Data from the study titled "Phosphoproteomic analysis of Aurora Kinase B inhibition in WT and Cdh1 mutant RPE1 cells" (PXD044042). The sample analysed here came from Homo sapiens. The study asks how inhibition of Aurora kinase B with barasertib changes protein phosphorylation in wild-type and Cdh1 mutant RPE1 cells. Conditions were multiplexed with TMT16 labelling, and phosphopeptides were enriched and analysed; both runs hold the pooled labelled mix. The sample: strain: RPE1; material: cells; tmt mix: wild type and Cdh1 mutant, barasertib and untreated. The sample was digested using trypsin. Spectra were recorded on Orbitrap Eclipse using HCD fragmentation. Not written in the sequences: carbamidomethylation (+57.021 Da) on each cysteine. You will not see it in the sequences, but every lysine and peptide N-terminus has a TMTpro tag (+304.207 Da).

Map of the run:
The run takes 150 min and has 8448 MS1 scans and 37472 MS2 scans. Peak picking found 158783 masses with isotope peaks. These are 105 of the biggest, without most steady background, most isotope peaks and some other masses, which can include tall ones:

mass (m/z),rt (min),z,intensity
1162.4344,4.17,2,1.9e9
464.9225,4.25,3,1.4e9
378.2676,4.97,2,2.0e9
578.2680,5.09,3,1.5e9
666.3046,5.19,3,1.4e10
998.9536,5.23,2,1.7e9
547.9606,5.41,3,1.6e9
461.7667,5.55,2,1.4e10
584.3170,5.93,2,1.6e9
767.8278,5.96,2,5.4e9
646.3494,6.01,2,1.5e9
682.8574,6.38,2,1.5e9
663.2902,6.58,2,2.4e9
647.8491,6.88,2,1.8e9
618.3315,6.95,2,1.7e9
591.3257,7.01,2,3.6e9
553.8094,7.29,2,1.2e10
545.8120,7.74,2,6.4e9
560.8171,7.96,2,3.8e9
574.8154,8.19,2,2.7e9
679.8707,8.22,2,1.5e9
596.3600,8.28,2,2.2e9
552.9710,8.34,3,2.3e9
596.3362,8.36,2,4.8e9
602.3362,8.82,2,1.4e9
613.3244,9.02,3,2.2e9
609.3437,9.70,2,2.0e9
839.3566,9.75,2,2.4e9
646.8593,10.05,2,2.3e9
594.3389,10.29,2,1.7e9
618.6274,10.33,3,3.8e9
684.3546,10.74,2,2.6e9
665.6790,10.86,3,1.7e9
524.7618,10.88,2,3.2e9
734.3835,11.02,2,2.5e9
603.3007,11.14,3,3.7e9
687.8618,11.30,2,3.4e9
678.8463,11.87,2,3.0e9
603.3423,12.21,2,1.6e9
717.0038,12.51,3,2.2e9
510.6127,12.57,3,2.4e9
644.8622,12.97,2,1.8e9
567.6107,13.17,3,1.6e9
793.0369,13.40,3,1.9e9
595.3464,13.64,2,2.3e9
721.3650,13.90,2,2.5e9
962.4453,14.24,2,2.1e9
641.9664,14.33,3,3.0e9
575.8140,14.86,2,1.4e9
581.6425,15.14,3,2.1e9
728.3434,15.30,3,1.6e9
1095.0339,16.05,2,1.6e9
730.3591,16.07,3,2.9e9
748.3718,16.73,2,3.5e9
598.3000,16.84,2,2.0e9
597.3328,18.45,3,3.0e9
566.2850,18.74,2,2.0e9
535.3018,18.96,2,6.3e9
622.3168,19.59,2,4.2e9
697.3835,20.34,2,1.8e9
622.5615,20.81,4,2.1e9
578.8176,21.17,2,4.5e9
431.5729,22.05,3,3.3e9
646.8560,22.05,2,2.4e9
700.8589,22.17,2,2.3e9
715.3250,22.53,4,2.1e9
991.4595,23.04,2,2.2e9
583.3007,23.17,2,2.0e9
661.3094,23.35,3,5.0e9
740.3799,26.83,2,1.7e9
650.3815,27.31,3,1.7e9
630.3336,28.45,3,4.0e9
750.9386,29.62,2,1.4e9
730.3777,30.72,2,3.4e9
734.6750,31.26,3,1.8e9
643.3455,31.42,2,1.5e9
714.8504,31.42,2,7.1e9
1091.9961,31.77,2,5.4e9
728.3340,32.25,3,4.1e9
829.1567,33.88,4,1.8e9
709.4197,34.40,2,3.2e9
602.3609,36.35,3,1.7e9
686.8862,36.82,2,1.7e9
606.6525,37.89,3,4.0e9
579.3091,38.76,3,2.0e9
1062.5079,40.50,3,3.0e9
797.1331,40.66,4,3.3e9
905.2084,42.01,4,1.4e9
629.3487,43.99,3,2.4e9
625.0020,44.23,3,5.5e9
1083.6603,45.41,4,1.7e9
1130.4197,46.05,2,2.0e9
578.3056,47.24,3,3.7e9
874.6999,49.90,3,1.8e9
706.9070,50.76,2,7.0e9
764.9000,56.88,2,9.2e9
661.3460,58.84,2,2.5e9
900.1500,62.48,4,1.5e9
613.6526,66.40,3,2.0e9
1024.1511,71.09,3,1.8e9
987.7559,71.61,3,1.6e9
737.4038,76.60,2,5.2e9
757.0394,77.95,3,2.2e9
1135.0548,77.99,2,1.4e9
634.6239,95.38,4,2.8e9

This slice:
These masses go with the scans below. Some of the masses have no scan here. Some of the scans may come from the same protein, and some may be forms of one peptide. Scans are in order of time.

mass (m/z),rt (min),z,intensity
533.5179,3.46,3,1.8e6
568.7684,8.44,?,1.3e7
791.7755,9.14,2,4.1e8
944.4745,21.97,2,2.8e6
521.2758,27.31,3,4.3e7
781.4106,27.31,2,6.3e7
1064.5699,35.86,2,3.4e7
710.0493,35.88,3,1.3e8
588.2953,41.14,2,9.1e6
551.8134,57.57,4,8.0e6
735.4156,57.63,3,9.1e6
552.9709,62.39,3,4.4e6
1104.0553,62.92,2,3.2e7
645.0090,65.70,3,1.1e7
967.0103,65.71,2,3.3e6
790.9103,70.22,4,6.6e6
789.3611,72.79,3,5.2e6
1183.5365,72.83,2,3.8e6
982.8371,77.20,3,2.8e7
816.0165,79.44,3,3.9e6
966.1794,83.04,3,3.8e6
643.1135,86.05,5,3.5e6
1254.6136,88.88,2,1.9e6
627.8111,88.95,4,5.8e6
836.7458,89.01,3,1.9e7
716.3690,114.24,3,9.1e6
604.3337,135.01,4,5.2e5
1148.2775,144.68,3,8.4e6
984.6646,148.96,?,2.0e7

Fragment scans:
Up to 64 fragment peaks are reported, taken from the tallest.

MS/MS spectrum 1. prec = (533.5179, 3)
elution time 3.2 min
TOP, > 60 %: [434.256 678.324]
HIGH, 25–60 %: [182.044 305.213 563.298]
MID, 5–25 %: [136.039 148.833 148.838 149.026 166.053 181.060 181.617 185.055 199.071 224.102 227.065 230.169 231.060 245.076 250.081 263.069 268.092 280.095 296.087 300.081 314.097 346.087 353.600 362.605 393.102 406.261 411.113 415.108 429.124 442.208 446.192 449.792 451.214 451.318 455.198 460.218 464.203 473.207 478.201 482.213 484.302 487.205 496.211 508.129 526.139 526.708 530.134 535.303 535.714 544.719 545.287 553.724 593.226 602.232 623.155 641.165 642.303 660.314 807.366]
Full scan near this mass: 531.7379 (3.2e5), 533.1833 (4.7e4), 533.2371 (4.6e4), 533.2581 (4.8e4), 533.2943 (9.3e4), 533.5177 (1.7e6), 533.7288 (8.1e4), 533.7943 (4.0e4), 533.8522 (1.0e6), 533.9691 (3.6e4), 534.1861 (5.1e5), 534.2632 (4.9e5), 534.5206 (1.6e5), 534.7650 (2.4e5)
Candidates:
  EEDES[Phospho]DDDNM[Oxidation] 99%
Source protein: Proteasome subunit alpha type-3 (PSMA3, P25788)
Fragment ions: 166.053 [y_1], 227.065 [internal ED-H2O], 231.060 [internal DD], 245.076 [internal ED], 263.069 [y_2-NH3], 280.095 [y_2], 305.213 [cleaved tag], 346.087 [y_8^3], 406.261 [a_1], 434.256 [b_1], 535.303 [a_2], 545.287 [b_2-H2O], 563.298 [b_2], 660.314 [b_3-H2O], 678.324 [b_3], 807.366 [b_4]

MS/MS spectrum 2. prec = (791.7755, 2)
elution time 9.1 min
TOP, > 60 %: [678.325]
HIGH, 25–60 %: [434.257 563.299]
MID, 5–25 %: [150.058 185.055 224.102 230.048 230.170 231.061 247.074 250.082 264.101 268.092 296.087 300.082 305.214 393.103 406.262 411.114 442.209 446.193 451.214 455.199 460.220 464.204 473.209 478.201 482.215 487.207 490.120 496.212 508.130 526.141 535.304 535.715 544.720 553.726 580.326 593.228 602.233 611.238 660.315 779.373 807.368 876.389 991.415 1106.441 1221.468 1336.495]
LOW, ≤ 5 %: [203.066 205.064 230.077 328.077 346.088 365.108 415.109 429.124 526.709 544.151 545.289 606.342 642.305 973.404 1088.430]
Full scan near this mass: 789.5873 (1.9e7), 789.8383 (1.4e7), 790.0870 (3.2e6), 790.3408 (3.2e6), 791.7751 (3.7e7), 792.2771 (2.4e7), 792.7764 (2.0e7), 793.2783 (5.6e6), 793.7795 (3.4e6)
Compared with scan 1, the neutral mass is about 16.00 Da lighter. Recurring here: that scan's b_1, b_2, b_3 and b_4. Moved by the same mass: that scan's y_1 to 150.058, y_2 to 264.101.
Candidates:
  EEDES[Phospho]DDDNM 99%
Source protein: Proteasome subunit alpha type-3 (PSMA3, P25788)
Fragment ions: 150.058 [y_1], 203.066 [internal DD-CO], 230.077 [internal DN], 231.061 [internal DD], 247.074 [y_2-NH3], 264.101 [y_2], 305.214 [cleaved tag], 346.088 [internal DDD], 406.262 [a_1], 434.257 [b_1], 535.304 [a_2], 545.289 [b_2-H2O], 563.299 [b_2], 660.315 [b_3-H2O], 678.325 [b_3], 779.373 [a_4], 807.368 [b_4], 876.389 [b_5-H3PO4], 991.415 [b_6-H3PO4], 1106.441 [b_7-H3PO4], 1221.468 [b_8-H3PO4]

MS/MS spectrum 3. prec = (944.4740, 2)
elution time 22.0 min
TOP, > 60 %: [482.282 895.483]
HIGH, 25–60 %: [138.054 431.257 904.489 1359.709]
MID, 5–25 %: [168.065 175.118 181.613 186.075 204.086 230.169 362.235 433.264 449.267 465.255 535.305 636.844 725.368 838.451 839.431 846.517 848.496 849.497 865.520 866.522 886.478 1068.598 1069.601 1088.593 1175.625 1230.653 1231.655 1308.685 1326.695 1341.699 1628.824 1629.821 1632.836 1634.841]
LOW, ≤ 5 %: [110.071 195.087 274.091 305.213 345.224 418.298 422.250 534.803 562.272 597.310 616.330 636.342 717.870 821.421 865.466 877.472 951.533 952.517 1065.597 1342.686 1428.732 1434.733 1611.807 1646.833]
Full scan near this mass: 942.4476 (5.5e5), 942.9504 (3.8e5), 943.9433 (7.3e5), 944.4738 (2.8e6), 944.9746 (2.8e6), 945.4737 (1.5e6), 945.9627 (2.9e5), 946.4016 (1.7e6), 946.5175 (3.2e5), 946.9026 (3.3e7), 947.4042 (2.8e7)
Candidates:
  GS[Phospho]PSSHLLGADHGLR 98%
Source protein: Pre-mRNA-processing factor 40 homolog B (PRPF40B, Q6NWY9)
Fragment ions: 110.071 [imm. H], 175.118 [y_1], 195.087 [internal HG], 305.213 [cleaved tag], 345.224 [y_3], 362.235 [b_1], 431.257 [b_2-H3PO4], 465.255 [y_4-NH3], 482.282 [y_4], 597.310 [y_5], 725.368 [y_7], 821.421 [y_8-NH3], 838.451 [y_8], 839.431 [b_6-H3PO4], 895.483 [p-H3PO4^2], 951.533 [y_9], 952.517 [b_7-H3PO4], 1065.597 [b_8-H3PO4], 1088.593 [y_10], 1175.625 [y_11], 1308.685 [b_11-H3PO4], 1341.699 [y_13-H2O], 1342.686 [y_13-NH3], 1359.709 [y_13], 1428.732 [y_14-H3PO4]

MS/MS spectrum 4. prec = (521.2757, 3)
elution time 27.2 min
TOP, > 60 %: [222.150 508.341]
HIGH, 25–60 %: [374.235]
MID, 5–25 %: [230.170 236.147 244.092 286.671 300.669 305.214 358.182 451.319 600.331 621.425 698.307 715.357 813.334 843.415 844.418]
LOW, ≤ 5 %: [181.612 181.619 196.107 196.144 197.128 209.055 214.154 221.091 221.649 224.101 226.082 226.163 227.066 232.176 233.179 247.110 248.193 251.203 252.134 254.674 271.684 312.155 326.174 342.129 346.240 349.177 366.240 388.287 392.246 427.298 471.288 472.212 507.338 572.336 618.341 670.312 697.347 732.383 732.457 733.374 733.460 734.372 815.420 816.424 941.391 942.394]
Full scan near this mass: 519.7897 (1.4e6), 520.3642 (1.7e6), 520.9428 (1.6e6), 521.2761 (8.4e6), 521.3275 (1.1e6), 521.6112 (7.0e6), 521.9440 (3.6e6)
Candidates:
  S[Phospho]PEDQLGK 99%
Source protein: Protein TASOR (TASOR, Q9UK61)
Fragment ions: 226.163 [y_1^2], 254.674 [y_2^2], 305.214 [cleaved tag], 342.129 [internal PED], 451.319 [y_1], 471.288 [b_2-H3PO4], 472.212 [b_1], 508.341 [y_2], 600.331 [b_3-H3PO4], 621.425 [y_3], 670.312 [a_3], 698.307 [b_3], 715.357 [b_4-H3PO4], 732.457 [y_4-NH3], 813.334 [b_4], 843.415 [b_5-H3PO4], 941.391 [b_5]

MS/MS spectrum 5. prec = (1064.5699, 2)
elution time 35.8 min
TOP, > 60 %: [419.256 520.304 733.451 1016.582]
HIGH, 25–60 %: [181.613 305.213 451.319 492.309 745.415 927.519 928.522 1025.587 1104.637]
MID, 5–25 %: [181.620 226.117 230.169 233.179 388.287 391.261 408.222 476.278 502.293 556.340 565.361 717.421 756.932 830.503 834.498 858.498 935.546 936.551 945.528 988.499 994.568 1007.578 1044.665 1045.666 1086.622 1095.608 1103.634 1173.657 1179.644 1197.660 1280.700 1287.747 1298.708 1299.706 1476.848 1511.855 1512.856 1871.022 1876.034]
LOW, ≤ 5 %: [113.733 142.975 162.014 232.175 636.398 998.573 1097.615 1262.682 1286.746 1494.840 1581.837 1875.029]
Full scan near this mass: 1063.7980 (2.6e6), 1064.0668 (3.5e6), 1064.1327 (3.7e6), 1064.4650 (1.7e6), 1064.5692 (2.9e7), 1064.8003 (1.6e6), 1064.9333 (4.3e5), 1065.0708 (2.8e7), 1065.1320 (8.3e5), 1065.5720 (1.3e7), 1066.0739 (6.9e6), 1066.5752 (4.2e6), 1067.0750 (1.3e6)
Candidates:
  NTPQLS[Phospho]PATTPANK 99%
Source protein: GTPase-activating protein and VPS9 domain-containing protein 1 (GAPVD1, Q14C86)
Fragment ions: 226.117 [internal PQ], 305.213 [cleaved tag], 391.261 [a_1], 419.256 [b_1], 451.319 [y_1], 492.309 [a_2], 502.293 [b_2-H2O], 520.304 [b_2], 565.361 [y_2], 636.398 [y_3], 717.421 [a_4], 733.451 [y_4], 745.415 [b_4], 830.503 [a_5], 834.498 [y_5], 858.498 [b_5], 927.519 [b_6-H3PO4], 935.546 [y_6], 936.551 [y_6 iso1], 1095.608 [b_8-H3PO4], 1103.634 [y_8]

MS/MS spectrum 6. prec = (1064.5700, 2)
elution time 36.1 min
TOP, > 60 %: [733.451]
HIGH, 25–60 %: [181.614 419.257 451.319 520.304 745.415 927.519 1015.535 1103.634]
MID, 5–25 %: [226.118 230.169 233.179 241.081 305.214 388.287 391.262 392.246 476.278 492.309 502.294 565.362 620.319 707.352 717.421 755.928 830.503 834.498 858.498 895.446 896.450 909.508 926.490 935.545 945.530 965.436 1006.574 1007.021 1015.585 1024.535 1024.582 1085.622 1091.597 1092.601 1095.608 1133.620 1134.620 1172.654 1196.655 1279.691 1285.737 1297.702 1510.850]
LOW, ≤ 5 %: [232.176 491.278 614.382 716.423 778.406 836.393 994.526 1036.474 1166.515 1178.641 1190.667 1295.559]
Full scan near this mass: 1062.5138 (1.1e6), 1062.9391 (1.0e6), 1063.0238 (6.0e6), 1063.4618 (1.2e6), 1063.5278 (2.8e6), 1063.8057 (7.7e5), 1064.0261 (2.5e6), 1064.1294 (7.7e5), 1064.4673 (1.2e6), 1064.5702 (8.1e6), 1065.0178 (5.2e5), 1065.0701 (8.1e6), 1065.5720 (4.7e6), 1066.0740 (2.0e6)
Same precursor as scan 5 and at about the same time. The peaks in common include that scan's b_4, b_5, y_1, y_2, y_4, y_5, y_6 and y_8.
Candidates:
  NTPQLS[Phospho]PATTPANK 99%
Source protein: GTPase-activating protein and VPS9 domain-containing protein 1 (GAPVD1, Q14C86)
Fragment ions: 226.118 [internal PQ], 305.214 [cleaved tag], 391.262 [a_1], 419.257 [b_1], 451.319 [y_1], 492.309 [a_2], 502.294 [b_2-H2O], 520.304 [b_2], 565.362 [y_2], 716.423 [y_4-NH3], 717.421 [a_4], 733.451 [y_4], 745.415 [b_4], 755.928 [y_12-H3PO4^2], 830.503 [a_5], 834.498 [y_5], 858.498 [b_5], 927.519 [b_6-H3PO4], 935.545 [y_6], 1006.574 [y_7], 1015.585 [p-H3PO4^2], 1085.622 [y_8-H2O], 1095.608 [b_8-H3PO4], 1103.634 [y_8], 1172.654 [y_9-H3PO4], 1196.655 [b_9-H3PO4], 1285.737 [y_10-H3PO4], 1297.702 [b_10-H3PO4], 1510.850 [y_12-H3PO4]

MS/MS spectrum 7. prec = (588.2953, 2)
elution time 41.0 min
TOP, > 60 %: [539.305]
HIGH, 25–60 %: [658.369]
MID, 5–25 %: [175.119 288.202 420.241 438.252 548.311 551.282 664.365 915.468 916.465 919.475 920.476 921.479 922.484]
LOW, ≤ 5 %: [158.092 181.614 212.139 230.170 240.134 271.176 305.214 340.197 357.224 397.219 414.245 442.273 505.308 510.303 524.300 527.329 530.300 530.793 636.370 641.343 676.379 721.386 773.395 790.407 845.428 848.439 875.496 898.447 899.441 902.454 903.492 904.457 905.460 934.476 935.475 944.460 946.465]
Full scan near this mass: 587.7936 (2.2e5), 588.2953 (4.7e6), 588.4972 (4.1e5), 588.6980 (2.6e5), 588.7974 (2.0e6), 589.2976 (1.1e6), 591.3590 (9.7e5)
Candidates:
  DMLGS[Phospho]LR 99%
Source protein: Cdc42 effector protein 4 (CDC42EP4, Q9H3Q1)
Fragment ions: 158.092 [y_1-NH3], 175.119 [y_1], 271.176 [y_2-NH3], 288.202 [y_2], 305.214 [cleaved tag], 357.224 [y_3-H3PO4], 414.245 [y_4-H3PO4], 420.241 [b_1], 527.329 [y_5-H3PO4], 539.305 [p-H3PO4^2], 551.282 [b_2], 636.370 [a_3], 658.369 [y_6-H3PO4], 664.365 [b_3], 721.386 [b_4], 790.407 [b_5-H3PO4], 903.492 [b_6-H3PO4]

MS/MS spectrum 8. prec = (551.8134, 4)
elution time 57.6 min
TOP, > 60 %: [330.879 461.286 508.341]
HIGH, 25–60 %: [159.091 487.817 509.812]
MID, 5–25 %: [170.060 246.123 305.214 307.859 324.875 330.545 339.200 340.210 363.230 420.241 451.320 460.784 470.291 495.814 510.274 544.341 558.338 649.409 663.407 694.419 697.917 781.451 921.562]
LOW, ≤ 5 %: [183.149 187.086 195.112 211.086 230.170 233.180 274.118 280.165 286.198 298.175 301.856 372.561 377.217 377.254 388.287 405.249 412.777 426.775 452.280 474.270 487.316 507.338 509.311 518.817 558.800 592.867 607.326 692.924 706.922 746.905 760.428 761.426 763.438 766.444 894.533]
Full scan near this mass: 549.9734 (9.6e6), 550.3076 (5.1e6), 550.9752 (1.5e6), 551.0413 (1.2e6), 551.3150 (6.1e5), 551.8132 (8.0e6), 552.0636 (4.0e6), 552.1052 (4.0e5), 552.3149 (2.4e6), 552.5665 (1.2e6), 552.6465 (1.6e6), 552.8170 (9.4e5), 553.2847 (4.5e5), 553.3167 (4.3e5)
Candidates:
  DKS[Phospho]PPPLSWGK 99%
Source protein: Protein TASOR (TASOR, Q9UK61)
Fragment ions: 159.091 [imm. W], 195.112 [internal PP], 246.123 [internal SW-CO], 274.118 [internal SW], 280.165 [internal PLS-H2O], 298.175 [internal PLS], 305.214 [cleaved tag], 339.200 [y_3-NH3^2], 405.249 [internal PPPL], 420.241 [b_1], 426.775 [b_2^2], 451.320 [y_1], 461.286 [b_3-H3PO4^2], 508.341 [y_2], 509.812 [b_4-H3PO4^2], 510.274 [b_3^2], 558.338 [b_5-H3PO4^2], 558.800 [b_4^2], 607.326 [b_5^2], 663.407 [b_7-H3PO4^2], 694.419 [y_3], 706.922 [b_8-H3PO4^2], 746.905 [b_8-H2O^2], 763.438 [y_4-H2O], 781.451 [y_4], 894.533 [y_5], 921.562 [b_3-H3PO4]

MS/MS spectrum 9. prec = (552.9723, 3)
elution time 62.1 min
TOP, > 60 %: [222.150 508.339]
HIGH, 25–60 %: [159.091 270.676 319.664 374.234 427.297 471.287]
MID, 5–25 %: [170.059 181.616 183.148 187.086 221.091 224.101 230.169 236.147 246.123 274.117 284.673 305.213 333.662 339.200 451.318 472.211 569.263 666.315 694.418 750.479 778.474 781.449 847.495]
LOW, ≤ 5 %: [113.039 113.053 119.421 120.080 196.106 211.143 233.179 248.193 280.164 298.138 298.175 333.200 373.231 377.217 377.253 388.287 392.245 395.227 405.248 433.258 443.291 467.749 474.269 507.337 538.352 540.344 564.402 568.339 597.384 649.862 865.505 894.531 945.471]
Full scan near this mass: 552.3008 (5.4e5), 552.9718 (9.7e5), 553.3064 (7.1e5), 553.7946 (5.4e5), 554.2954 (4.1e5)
Relative to scan 8, this peptide measures about 547.33 Da lighter. The peaks in common include scan 8's y_1, y_2, y_3, y_4 and y_5.
Candidates:
  S[Phospho]PPPLSWGK 99%
Source protein: Protein TASOR (TASOR, Q9UK61)
Fragment ions: 159.091 [imm. W], 280.164 [internal PLS-H2O], 298.175 [internal PLS], 305.213 [cleaved tag], 339.200 [y_3-NH3^2], 395.227 [internal PPLS], 405.248 [internal PPPL], 451.318 [y_1], 471.287 [b_2-H3PO4], 472.211 [b_1], 508.339 [y_2], 568.339 [b_3-H3PO4], 569.263 [b_2], 666.315 [b_3], 694.418 [y_3], 778.474 [b_5-H3PO4], 781.449 [y_4], 865.505 [b_6-H3PO4], 894.531 [y_5], 945.471 [b_6-H2O]

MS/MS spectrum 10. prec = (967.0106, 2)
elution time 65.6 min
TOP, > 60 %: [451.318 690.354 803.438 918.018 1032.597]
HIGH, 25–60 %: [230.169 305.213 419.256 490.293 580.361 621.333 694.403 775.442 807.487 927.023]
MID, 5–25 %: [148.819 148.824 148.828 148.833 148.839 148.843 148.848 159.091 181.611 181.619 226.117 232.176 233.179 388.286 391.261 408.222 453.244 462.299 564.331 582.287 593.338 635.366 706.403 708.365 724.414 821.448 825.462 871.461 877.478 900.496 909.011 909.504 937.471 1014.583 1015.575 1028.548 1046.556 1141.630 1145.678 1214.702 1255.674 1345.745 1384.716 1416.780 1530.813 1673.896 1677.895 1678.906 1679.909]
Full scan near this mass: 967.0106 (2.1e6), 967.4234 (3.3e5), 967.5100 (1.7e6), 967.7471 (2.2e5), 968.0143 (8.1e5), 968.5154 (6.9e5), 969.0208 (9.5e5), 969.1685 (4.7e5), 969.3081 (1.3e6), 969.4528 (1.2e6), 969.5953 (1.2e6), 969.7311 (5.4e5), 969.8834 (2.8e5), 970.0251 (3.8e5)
Candidates:
  NAMS[Phospho]LPQLNEK 99%
Source protein: Cdc42 effector protein 4 (CDC42EP4, Q9H3Q1)
Fragment ions: 226.117 [internal PQ], 305.213 [cleaved tag], 391.261 [a_1], 419.256 [b_1], 451.318 [y_1], 453.244 [internal PQLN], 462.299 [a_2], 490.293 [b_2], 580.361 [y_2], 582.287 [internal PQLNE], 593.338 [a_3], 621.333 [b_3], 690.354 [b_4-H3PO4], 694.403 [y_3], 803.438 [b_5-H3PO4], 807.487 [y_4], 900.496 [b_6-H3PO4], 918.018 [p-H3PO4^2], 1014.583 [y_6-H2O], 1015.575 [y_6-NH3], 1028.548 [b_7-H3PO4], 1032.597 [y_6], 1141.630 [b_8-H3PO4], 1145.678 [y_7], 1214.702 [y_8-H3PO4], 1255.674 [b_9-H3PO4], 1345.745 [y_9-H3PO4], 1384.716 [b_10-H3PO4], 1416.780 [y_10-H3PO4]

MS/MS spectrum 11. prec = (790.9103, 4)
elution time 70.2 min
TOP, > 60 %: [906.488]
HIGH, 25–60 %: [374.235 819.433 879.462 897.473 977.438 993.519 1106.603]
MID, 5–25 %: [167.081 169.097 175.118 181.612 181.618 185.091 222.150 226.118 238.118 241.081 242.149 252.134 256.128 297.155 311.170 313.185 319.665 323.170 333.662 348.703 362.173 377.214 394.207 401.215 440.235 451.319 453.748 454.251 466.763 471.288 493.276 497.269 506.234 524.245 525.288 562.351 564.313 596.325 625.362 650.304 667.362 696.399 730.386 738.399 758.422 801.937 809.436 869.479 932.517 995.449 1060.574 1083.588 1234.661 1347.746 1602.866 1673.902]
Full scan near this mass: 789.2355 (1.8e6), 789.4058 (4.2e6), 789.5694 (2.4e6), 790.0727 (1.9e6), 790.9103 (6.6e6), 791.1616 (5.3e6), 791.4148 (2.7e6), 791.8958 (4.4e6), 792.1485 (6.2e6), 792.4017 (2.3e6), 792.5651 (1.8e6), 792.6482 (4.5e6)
Candidates:
  S[Phospho]PPGAGGSPPGAAVAPSALQLSPAAAAAAAHR 99%
Source protein: Iroquois-class homeodomain protein IRX-3 (IRX3, P78415)
Fragment ions: 167.081 [internal SP-H2O], 169.097 [internal AP], 175.118 [y_1], 185.091 [internal SP], 226.118 [internal PGA], 238.118 [internal APS-H2O], 242.149 [internal LQ], 252.134 [internal PPG], 256.128 [internal APS], 297.155 [internal PGAA], 311.170 [internal PAAA], 313.185 [internal ALQ], 323.170 [internal PPGA], 394.207 [internal PPGAA], 453.748 [y_10^2], 454.251 [y_4], 471.288 [b_2-H3PO4], 493.276 [internal PPGAAV], 497.269 [internal PSALQ], 525.288 [y_5], 596.325 [y_6], 625.362 [b_4-H3PO4], 667.362 [y_7], 696.399 [b_5-H3PO4], 738.399 [y_8], 801.937 [y_17^2], 809.436 [y_9], 897.473 [b_8-H3PO4], 906.488 [y_10], 977.438 [b_8-H2O], 993.519 [y_11], 995.449 [b_8], 1083.588 [y_24^2], 1106.603 [y_12], 1234.661 [y_13], 1347.746 [y_14], 1602.866 [y_17], 1673.902 [y_18]

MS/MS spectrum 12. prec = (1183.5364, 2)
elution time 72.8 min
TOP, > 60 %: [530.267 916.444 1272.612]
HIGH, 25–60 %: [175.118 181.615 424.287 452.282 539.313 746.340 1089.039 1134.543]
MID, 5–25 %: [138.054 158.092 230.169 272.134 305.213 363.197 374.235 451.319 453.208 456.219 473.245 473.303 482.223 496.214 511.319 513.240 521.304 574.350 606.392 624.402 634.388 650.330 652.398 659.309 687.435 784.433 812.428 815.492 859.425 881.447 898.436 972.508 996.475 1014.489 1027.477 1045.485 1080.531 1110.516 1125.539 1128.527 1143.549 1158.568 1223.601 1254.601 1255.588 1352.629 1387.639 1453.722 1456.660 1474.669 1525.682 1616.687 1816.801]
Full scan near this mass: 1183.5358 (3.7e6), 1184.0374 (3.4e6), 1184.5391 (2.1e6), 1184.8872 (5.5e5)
Candidates:
  FSLCS[Phospho]DNLEGISEGPSNR 99%
Source protein: GTPase-activating protein and VPS9 domain-containing protein 1 (GAPVD1, Q14C86)
Fragment ions: 158.092 [y_1-NH3], 175.118 [y_1], 272.134 [y_2-NH3], 305.213 [cleaved tag], 424.287 [a_1], 452.282 [b_1], 456.219 [y_4-NH3], 473.245 [y_4], 511.319 [a_2], 513.240 [y_5-NH3], 521.304 [b_2-H2O], 530.267 [y_5], 539.313 [b_2], 624.402 [a_3], 634.388 [b_3-H2O], 652.398 [b_3], 659.309 [y_6], 746.340 [y_7], 784.433 [a_4], 812.428 [b_4], 859.425 [y_8], 881.447 [b_5-H3PO4], 898.436 [y_9-H2O], 916.444 [y_9], 996.475 [b_6-H3PO4], 1027.477 [y_10-H2O], 1045.485 [y_10], 1110.516 [b_7-H3PO4], 1134.543 [p-H3PO4^2], 1158.568 [y_11], 1223.601 [b_8-H3PO4], 1254.601 [y_12-H2O], 1255.588 [y_12-NH3], 1272.612 [y_12], 1387.639 [y_13], 1456.660 [y_14-H3PO4], 1616.687 [y_15-H3PO4], 1816.801 [y_17-H3PO4]

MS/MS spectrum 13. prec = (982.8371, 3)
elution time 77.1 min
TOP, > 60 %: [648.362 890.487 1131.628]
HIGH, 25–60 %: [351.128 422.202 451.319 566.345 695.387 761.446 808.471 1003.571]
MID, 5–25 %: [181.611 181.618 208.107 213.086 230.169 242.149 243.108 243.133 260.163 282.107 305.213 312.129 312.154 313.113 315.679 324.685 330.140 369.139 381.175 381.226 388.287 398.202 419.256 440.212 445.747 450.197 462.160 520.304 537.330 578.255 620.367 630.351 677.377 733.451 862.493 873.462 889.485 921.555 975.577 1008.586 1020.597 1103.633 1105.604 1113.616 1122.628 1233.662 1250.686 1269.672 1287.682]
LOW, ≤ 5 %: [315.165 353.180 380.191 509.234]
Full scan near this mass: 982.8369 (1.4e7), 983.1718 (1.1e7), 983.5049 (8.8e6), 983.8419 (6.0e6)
Candidates:
  NTQIELQSS[Phospho]PDVQNSLLEDK 90%
  NTQIELQS[Phospho]SPDVQNSLLEDK 10%
Positional isomers that this scan does not fully resolve.
Source protein: Protein TASOR (TASOR, Q9UK61)
Fragment ions (best match): 213.086 [internal PD], 242.149 [internal QI], 243.108 [internal QN], 243.133 [internal IE], 305.213 [cleaved tag], 312.129 [internal QNS-H2O], 312.154 [internal PDV], 315.165 [internal NSL], 330.140 [internal QNS], 419.256 [b_1], 440.212 [internal PDVQ], 451.319 [y_1], 520.304 [b_2], 566.345 [y_2], 620.367 [a_3], 630.351 [b_3-H2O], 648.362 [b_3], 677.377 [y_3-H2O], 695.387 [y_3], 733.451 [a_4], 761.446 [b_4], 808.471 [y_4], 862.493 [a_5], 873.462 [b_5-NH3], 890.487 [b_5], 921.555 [y_5], 975.577 [a_6], 1003.571 [b_6], 1008.586 [y_6], 1103.633 [a_7], 1105.604 [y_7-NH3], 1113.616 [b_7-H2O], 1122.628 [y_7], 1131.628 [b_7], 1233.662 [y_8-NH3], 1250.686 [y_8], 1287.682 [b_9-H3PO4]

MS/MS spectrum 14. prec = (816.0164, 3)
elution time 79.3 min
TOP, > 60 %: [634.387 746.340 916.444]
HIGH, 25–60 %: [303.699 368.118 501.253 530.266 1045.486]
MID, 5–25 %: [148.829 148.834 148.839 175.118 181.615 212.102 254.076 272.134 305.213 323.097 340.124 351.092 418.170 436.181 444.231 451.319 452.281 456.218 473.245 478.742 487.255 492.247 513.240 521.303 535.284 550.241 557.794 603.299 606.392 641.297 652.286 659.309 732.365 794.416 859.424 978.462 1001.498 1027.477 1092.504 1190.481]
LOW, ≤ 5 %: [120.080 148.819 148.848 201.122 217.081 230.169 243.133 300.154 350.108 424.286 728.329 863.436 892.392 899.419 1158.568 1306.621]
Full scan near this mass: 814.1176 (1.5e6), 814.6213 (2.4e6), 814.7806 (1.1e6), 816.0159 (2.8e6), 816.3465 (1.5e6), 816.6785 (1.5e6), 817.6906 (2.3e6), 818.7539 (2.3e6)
Compared with scan 12, this peptide measures about 79.97 Da heavier. Recurring here: that scan's y_4, y_5, y_6, y_7, y_8, y_9, y_10 and y_11. Moved by the same mass: that scan's b_3 to 732.365, b_4 to 892.392.
Candidates:
  FS[Phospho]LCS[Phospho]DNLEGISEGPSNR 99%
Source protein: GTPase-activating protein and VPS9 domain-containing protein 1 (GAPVD1, Q14C86)
Fragment ions: 120.080 [imm. F], 175.118 [y_1], 201.122 [internal IS], 217.081 [internal SE], 243.133 [internal LE], 272.134 [y_2-NH3], 300.154 [internal LEG], 305.213 [cleaved tag], 424.286 [a_1], 452.281 [b_1], 456.218 [y_4-NH3], 473.245 [y_4], 513.240 [y_5-NH3], 521.303 [b_2-H3PO4], 530.266 [y_5], 634.387 [b_3-H3PO4], 641.297 [y_6-H2O], 659.309 [y_6], 728.329 [y_7-H2O], 732.365 [b_3], 746.340 [y_7], 794.416 [b_4-H3PO4], 859.424 [y_8], 892.392 [b_4], 899.419 [y_9-NH3], 916.444 [y_9], 1027.477 [y_10-H2O], 1045.486 [y_10], 1158.568 [y_11], 1190.481 [b_7-H3PO4]

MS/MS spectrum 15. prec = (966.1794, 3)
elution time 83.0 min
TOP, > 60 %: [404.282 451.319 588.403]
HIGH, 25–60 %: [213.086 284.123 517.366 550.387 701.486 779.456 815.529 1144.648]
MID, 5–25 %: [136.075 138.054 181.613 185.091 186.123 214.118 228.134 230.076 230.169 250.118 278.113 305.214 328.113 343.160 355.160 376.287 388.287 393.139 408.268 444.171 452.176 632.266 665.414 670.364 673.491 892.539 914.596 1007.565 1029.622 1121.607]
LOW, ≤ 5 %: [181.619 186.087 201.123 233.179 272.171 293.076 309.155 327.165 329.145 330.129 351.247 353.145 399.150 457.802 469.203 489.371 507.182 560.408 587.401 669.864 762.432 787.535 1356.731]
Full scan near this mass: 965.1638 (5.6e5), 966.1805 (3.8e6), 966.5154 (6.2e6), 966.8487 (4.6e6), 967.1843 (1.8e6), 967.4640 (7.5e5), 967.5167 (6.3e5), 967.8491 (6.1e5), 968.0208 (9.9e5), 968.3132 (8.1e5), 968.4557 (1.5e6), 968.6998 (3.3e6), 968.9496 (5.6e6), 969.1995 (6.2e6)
Candidates:
  VIAINVDDPDAANYNDINDVK 99%
Source protein: Inorganic pyrophosphatase (PPA1, Q15181)
Fragment ions: 136.075 [imm. Y], 185.091 [internal DP-CO], 186.087 [internal AN], 186.123 [internal NV-CO], 213.086 [internal DP], 214.118 [internal NV], 228.134 [internal IN], 230.076 [internal ND], 250.118 [internal NY-CO], 278.113 [internal NY], 284.123 [internal PDA], 305.214 [cleaved tag], 328.113 [internal DDP], 329.145 [internal NVD], 330.129 [internal VDD], 343.160 [internal NDI], 355.160 [internal PDAA], 376.287 [a_1], 393.139 [internal YND], 399.150 [internal DPDA], 404.282 [b_1], 444.171 [internal NVDD], 451.319 [y_1], 469.203 [internal PDAAN], 489.371 [a_2], 507.182 [internal NYND], 517.366 [b_2], 550.387 [y_2], 560.408 [a_3], 588.403 [b_3], 632.266 [internal PDAANY], 665.414 [y_3], 673.491 [a_4], 701.486 [b_4], 762.432 [y_4-NH3], 779.456 [y_4], 787.535 [a_5], 815.529 [b_5], 892.539 [y_5], 914.596 [b_6], 1007.565 [y_6], 1029.622 [b_7], 1121.607 [y_7], 1144.648 [b_8], 1356.731 [b_10]

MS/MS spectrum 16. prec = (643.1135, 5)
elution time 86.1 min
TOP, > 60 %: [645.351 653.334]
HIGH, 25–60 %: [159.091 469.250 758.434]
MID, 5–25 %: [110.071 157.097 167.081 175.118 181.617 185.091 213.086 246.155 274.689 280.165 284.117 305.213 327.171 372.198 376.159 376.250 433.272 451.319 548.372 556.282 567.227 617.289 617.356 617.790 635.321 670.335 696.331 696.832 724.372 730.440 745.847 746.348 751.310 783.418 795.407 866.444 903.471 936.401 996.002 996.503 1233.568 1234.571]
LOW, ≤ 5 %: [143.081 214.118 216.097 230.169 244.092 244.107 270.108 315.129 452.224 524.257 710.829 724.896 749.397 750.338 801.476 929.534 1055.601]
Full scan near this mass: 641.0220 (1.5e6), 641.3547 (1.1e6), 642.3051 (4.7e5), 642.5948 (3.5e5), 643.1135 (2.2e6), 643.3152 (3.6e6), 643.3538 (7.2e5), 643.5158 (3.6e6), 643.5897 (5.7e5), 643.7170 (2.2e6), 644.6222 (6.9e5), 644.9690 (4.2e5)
Candidates:
  AGPDLPSLPSHALEDEGWAAAAPSPGS[Phospho]AR 99%
Source protein: Cdc42 effector protein 4 (CDC42EP4, Q9H3Q1)
Fragment ions: 110.071 [imm. H], 143.081 [internal AA], 157.097 [internal PS-CO], 159.091 [imm. W], 167.081 [internal PS-H2O], 175.118 [y_1], 185.091 [internal PS], 213.086 [internal PD], 214.118 [internal AAA], 244.107 [internal GW], 246.155 [y_2], 270.108 [internal GPD], 284.117 [y_5^2], 305.213 [cleaved tag], 327.171 [y_7-H3PO4^2], 372.198 [y_4-H3PO4], 376.159 [y_7^2], 376.250 [b_1], 433.272 [b_2], 469.250 [y_5-H3PO4], 556.282 [y_6-H3PO4], 567.227 [y_5], 617.356 [a_4], 645.351 [b_4], 653.334 [y_7-H3PO4], 724.372 [y_8-H3PO4], 730.440 [a_5], 751.310 [y_7], 758.434 [b_5], 795.407 [y_9-H3PO4], 866.444 [y_10-H3PO4], 996.002 [b_17^2], 996.503 [b_17^2 iso1], 1055.601 [b_8]

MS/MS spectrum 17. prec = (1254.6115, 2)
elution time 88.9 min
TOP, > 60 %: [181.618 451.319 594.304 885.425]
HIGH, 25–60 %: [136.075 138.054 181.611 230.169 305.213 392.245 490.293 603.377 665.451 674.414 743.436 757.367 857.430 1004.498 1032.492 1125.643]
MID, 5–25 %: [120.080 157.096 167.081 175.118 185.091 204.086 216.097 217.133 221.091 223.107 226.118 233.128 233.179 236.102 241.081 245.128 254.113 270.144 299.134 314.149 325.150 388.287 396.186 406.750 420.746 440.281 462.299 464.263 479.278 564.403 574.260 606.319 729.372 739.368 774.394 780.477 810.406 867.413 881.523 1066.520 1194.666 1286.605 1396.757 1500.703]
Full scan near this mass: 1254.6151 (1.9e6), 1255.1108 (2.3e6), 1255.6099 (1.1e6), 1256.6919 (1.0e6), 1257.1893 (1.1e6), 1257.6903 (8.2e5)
Candidates:
  SSDYQFPSS[Phospho]PFTDTLK 95%
  SSDYQFPS[Phospho]SPFTDTLK 5%
Positional isomers that this scan does not fully resolve.
Source protein: Protein TASOR (TASOR, Q9UK61)
Fragment ions (best match): 120.080 [imm. F], 136.075 [imm. Y], 157.096 [internal PS-CO], 167.081 [internal PS-H2O], 185.091 [internal PS], 217.133 [internal FP-CO], 245.128 [internal FP], 305.213 [cleaved tag], 392.245 [b_1], 451.319 [y_1], 479.278 [b_2], 564.403 [y_2], 594.304 [b_3], 665.451 [y_3], 729.372 [a_4], 757.367 [b_4], 780.477 [y_4], 857.430 [a_5], 867.413 [b_5-H2O], 881.523 [y_5], 885.425 [b_5], 1004.498 [a_6], 1032.492 [b_6], 1125.643 [y_7], 1194.666 [y_8-H3PO4]

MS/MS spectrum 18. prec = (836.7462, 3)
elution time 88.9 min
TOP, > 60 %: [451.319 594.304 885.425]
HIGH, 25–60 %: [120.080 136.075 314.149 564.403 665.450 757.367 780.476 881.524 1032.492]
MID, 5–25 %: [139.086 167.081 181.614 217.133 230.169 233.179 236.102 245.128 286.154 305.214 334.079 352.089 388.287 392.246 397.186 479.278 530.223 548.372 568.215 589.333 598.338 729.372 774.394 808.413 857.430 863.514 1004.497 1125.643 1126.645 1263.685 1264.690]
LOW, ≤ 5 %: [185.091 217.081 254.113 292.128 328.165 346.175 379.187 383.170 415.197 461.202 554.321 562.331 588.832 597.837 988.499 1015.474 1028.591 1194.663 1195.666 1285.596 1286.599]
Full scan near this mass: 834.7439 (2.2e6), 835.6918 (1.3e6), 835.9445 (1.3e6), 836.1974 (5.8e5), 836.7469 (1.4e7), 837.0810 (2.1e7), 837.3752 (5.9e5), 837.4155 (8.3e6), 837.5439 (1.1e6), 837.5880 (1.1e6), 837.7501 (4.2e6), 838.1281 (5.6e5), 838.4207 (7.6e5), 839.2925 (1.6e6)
Same neutral mass as scan 17, in a different charge state and at about the same time. Recurring here: that scan's b_5, b_6, y_1, y_2, y_3, y_4, y_5 and y_7.
Candidates:
  SSDYQFPSS[Phospho]PFTDTLK 95%
Source protein: Protein TASOR (TASOR, Q9UK61)
Fragment ions: 120.080 [imm. F], 136.075 [imm. Y], 167.081 [internal PS-H2O], 185.091 [internal PS], 217.081 [internal TD], 217.133 [internal FP-CO], 245.128 [internal FP], 292.128 [internal YQ], 305.214 [cleaved tag], 328.165 [internal PFT-H2O], 334.079 [internal PSS[Phospho]-H2O], 346.175 [internal PFT], 352.089 [internal PSS[Phospho]], 392.246 [b_1], 451.319 [y_1], 461.202 [internal PFTD], 479.278 [b_2], 554.321 [y_7-H2O^2], 564.403 [y_2], 594.304 [b_3], 597.837 [y_8-H3PO4^2], 598.338 [y_8-H3PO4^2 iso1], 665.450 [y_3], 729.372 [a_4], 757.367 [b_4], 780.476 [y_4], 857.430 [a_5], 863.514 [y_5-H2O], 881.524 [y_5], 885.425 [b_5], 1004.497 [a_6], 1015.474 [y_14^2], 1028.591 [y_6], 1032.492 [b_6], 1125.643 [y_7], 1126.645 [y_7 iso1], 1194.663 [y_8-H3PO4], 1195.666 [y_8-H3PO4 iso1], 1285.596 [b_9-H3PO4], 1286.599 [b_9-H3PO4 iso1]

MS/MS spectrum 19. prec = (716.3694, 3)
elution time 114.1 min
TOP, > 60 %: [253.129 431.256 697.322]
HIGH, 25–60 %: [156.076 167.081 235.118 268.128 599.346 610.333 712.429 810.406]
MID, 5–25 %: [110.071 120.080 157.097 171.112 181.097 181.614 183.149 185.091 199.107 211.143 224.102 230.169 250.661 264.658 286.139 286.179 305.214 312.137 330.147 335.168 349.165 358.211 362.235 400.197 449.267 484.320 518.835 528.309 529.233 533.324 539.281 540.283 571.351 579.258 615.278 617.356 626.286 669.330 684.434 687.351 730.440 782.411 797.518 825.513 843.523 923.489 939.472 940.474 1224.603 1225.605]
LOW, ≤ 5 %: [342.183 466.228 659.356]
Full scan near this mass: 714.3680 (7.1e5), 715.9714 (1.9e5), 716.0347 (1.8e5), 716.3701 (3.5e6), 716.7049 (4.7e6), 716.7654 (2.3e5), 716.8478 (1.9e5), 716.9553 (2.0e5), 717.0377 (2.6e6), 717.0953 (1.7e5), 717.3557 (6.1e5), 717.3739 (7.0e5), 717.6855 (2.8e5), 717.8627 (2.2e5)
Candidates:
  GS[Phospho]PALLPSTPTMPLFPH 99%
Source protein: Zinc finger CCCH domain-containing protein 7B (ZC3H7B, Q9UGR2)
Fragment ions: 110.071 [imm. H], 120.080 [imm. F], 156.076 [y_1], 157.097 [internal PS-CO], 167.081 [internal PS-H2O], 171.112 [internal TP-CO], 181.097 [internal TP-H2O], 183.149 [internal LP-CO], 185.091 [internal PS], 199.107 [internal TP], 211.143 [internal LP], 235.118 [y_2-H2O], 253.129 [y_2], 268.128 [internal PST-H2O], 286.139 [internal PST], 305.214 [cleaved tag], 312.137 [internal PTM-H2O], 330.147 [internal PTM], 342.183 [internal MPL], 358.211 [internal PLF], 362.235 [b_1], 400.197 [y_3], 431.256 [b_2-H3PO4], 528.309 [b_3-H3PO4], 529.233 [b_2], 540.283 [internal PTMPL], 599.346 [b_4-H3PO4], 610.333 [y_5], 615.278 [internal PSTPTM], 626.286 [b_3], 669.330 [a_4], 687.351 [internal PTMPLF], 697.322 [b_4], 712.429 [b_5-H3PO4], 782.411 [a_5], 810.406 [b_5], 825.513 [b_6-H3PO4], 923.489 [b_6], 939.472 [y_8], 940.474 [y_8 iso1], 1224.603 [y_11]

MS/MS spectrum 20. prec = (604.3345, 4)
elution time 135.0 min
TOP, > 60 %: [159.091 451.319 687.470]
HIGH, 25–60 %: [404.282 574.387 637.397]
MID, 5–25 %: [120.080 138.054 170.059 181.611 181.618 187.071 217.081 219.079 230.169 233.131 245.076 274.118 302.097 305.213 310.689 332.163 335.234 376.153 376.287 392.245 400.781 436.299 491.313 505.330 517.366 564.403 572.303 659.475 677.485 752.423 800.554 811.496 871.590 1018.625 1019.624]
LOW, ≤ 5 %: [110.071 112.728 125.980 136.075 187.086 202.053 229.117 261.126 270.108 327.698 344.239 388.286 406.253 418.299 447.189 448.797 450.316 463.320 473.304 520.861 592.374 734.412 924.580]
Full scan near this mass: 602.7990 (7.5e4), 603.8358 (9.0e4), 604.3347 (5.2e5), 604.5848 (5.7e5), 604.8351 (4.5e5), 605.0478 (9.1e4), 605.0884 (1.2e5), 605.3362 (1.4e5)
Candidates:
  VLGILAM[Oxidation]IDEGETDWK 99%
Source protein: Inorganic pyrophosphatase (PPA1, Q15181)
Fragment ions: 159.091 [imm. W], 187.071 [internal EG], 217.081 [internal TD], 219.079 [internal AM[Oxidation]], 229.117 [internal ID], 233.131 [internal M[Oxidation]I-CO], 245.076 [internal DE], 261.126 [internal M[Oxidation]I], 302.097 [internal DEG], 305.213 [cleaved tag], 310.689 [y_2-NH3^2], 332.163 [internal LAM[Oxidation]], 376.153 [internal M[Oxidation]ID], 376.287 [a_1], 404.282 [b_1], 447.189 [internal AM[Oxidation]ID], 451.319 [y_1], 517.366 [b_2], 574.387 [b_3], 637.397 [y_2], 659.475 [a_4], 687.470 [b_4], 734.412 [y_3-H2O], 752.423 [y_3], 800.554 [b_5], 871.590 [b_6], 1018.625 [b_7], 1019.624 [b_7 iso1]

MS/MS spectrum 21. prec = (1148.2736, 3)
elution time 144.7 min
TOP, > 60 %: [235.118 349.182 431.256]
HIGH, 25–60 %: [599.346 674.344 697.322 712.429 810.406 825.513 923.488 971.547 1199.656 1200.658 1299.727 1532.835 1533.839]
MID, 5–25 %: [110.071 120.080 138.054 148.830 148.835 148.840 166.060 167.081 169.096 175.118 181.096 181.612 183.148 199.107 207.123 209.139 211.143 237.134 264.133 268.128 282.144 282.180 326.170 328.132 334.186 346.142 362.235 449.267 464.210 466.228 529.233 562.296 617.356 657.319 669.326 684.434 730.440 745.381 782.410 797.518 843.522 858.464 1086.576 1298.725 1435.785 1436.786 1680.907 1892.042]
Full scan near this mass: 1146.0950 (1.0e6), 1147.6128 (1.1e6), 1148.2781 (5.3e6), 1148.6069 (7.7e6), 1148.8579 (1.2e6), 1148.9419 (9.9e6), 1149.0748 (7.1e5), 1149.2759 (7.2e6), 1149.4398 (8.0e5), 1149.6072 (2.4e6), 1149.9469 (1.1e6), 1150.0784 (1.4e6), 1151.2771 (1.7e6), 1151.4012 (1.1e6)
Compared with scan 19, the neutral mass is about 1295.71 Da heavier. Recurring here: scan 19's b_1, b_2, b_4, b_5 and b_6.
Candidates:
  GS[Phospho]PALLPSTPTM[Oxidation]PLFPHVLDLLAPLDSSR 99%
Source protein: Zinc finger CCCH domain-containing protein 7B (ZC3H7B, Q9UGR2)
Fragment ions: 110.071 [imm. H], 120.080 [imm. F], 169.096 [internal PA], 175.118 [y_1], 181.096 [internal TP-H2O], 183.148 [internal LP-CO], 199.107 [internal TP], 207.123 [internal PH-CO], 209.139 [internal HV-CO], 211.143 [internal LP], 235.118 [internal PH], 237.134 [internal HV], 282.180 [internal PAL], 326.170 [internal PLD], 328.132 [internal PTM[Oxidation]-H2O], 334.186 [internal PHV], 346.142 [internal PTM[Oxidation]], 349.182 [y_3], 362.235 [b_1], 431.256 [b_2-H3PO4], 464.210 [y_4], 529.233 [b_2], 562.296 [internal PHVLD], 599.346 [b_4-H3PO4], 657.319 [y_6-NH3], 669.326 [a_4], 674.344 [y_6], 697.322 [b_4], 712.429 [b_5-H3PO4], 745.381 [y_7], 782.410 [a_5], 810.406 [b_5], 825.513 [b_6-H3PO4], 858.464 [y_8], 923.488 [b_6], 971.547 [y_9], 1086.576 [y_10], 1199.656 [y_11], 1200.658 [y_11 iso1], 1298.725 [y_12], 1299.727 [y_12 iso1], 1435.785 [y_13], 1436.786 [y_13 iso1], 1532.835 [y_14], 1533.839 [y_14 iso1]

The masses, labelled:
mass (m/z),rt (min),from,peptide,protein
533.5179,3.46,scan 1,EEDES[Phospho]DDDNM[Oxidation],PSMA3
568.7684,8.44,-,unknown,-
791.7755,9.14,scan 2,EEDES[Phospho]DDDNM,PSMA3
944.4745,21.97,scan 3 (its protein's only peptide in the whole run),GS[Phospho]PSSHLLGADHGLR,PRPF40B (rests on one peptide)
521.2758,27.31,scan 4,S[Phospho]PEDQLGK,TASOR
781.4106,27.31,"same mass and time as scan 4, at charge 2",S[Phospho]PEDQLGK,TASOR
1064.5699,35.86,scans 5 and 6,NTPQLS[Phospho]PATTPANK,GAPVD1
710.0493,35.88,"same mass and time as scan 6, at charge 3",NTPQLS[Phospho]PATTPANK,GAPVD1
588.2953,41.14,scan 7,DMLGS[Phospho]LR,CDC42EP4
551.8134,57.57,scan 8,DKS[Phospho]PPPLSWGK,TASOR
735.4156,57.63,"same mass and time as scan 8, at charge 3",DKS[Phospho]PPPLSWGK,TASOR
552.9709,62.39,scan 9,S[Phospho]PPPLSWGK,TASOR
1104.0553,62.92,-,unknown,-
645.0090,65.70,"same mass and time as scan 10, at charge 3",NAMS[Phospho]LPQLNEK,CDC42EP4
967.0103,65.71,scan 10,NAMS[Phospho]LPQLNEK,CDC42EP4
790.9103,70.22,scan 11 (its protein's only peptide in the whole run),S[Phospho]PPGAGGSPPGAAVAPSALQLSPAAAAAAAHR,IRX3 (rests on one peptide)
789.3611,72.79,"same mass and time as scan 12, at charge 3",FSLCS[Phospho]DNLEGISEGPSNR,GAPVD1
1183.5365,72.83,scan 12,FSLCS[Phospho]DNLEGISEGPSNR,GAPVD1
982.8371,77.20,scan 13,NTQIELQSS[Phospho]PDVQNSLLEDK (site uncertain),TASOR
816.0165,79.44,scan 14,FS[Phospho]LCS[Phospho]DNLEGISEGPSNR,GAPVD1
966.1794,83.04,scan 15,VIAINVDDPDAANYNDINDVK,PPA1
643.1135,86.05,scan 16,AGPDLPSLPSHALEDEGWAAAAPSPGS[Phospho]AR,CDC42EP4
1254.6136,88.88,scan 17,SSDYQFPSS[Phospho]PFTDTLK (site uncertain),TASOR
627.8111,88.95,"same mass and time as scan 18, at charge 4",SSDYQFPSS[Phospho]PFTDTLK,TASOR
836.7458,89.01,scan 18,SSDYQFPSS[Phospho]PFTDTLK,TASOR
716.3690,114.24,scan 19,GS[Phospho]PALLPSTPTMPLFPH,ZC3H7B
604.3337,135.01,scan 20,VLGILAM[Oxidation]IDEGETDWK,PPA1
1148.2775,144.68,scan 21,GS[Phospho]PALLPSTPTM[Oxidation]PLFPHVLDLLAPLDSSR,ZC3H7B
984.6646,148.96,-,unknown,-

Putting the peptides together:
- Scans 4, 8, 9, 13, 17 and 18: 5 peptides of Protein TASOR (TASOR, Q9UK61). These scans cover residues 927-934, 971-986, 1544-1563 and 1649-1659 of its 1670 residues.
- Scans 5, 6, 12 and 14: 2 peptides of GTPase-activating protein and VPS9 domain-containing protein 1 (GAPVD1, Q14C86). These scans cover residues 461-474 and 565-582 of its 1478 residues.
- Scans 7, 10 and 16: 3 peptides of Cdc42 effector protein 4 (CDC42EP4, Q9H3Q1). These scans cover residues 101-107, 115-125 and 269-297 of its 356 residues.
- Scans 15 and 20: 2 peptides of Inorganic pyrophosphatase (PPA1, Q15181). These scans cover residues 140-176 of its 289 residues.
- Scans 19 and 21: 2 peptides of Zinc finger CCCH domain-containing protein 7B (ZC3H7B, Q9UGR2). These scans cover residues 216-244 of its 977 residues.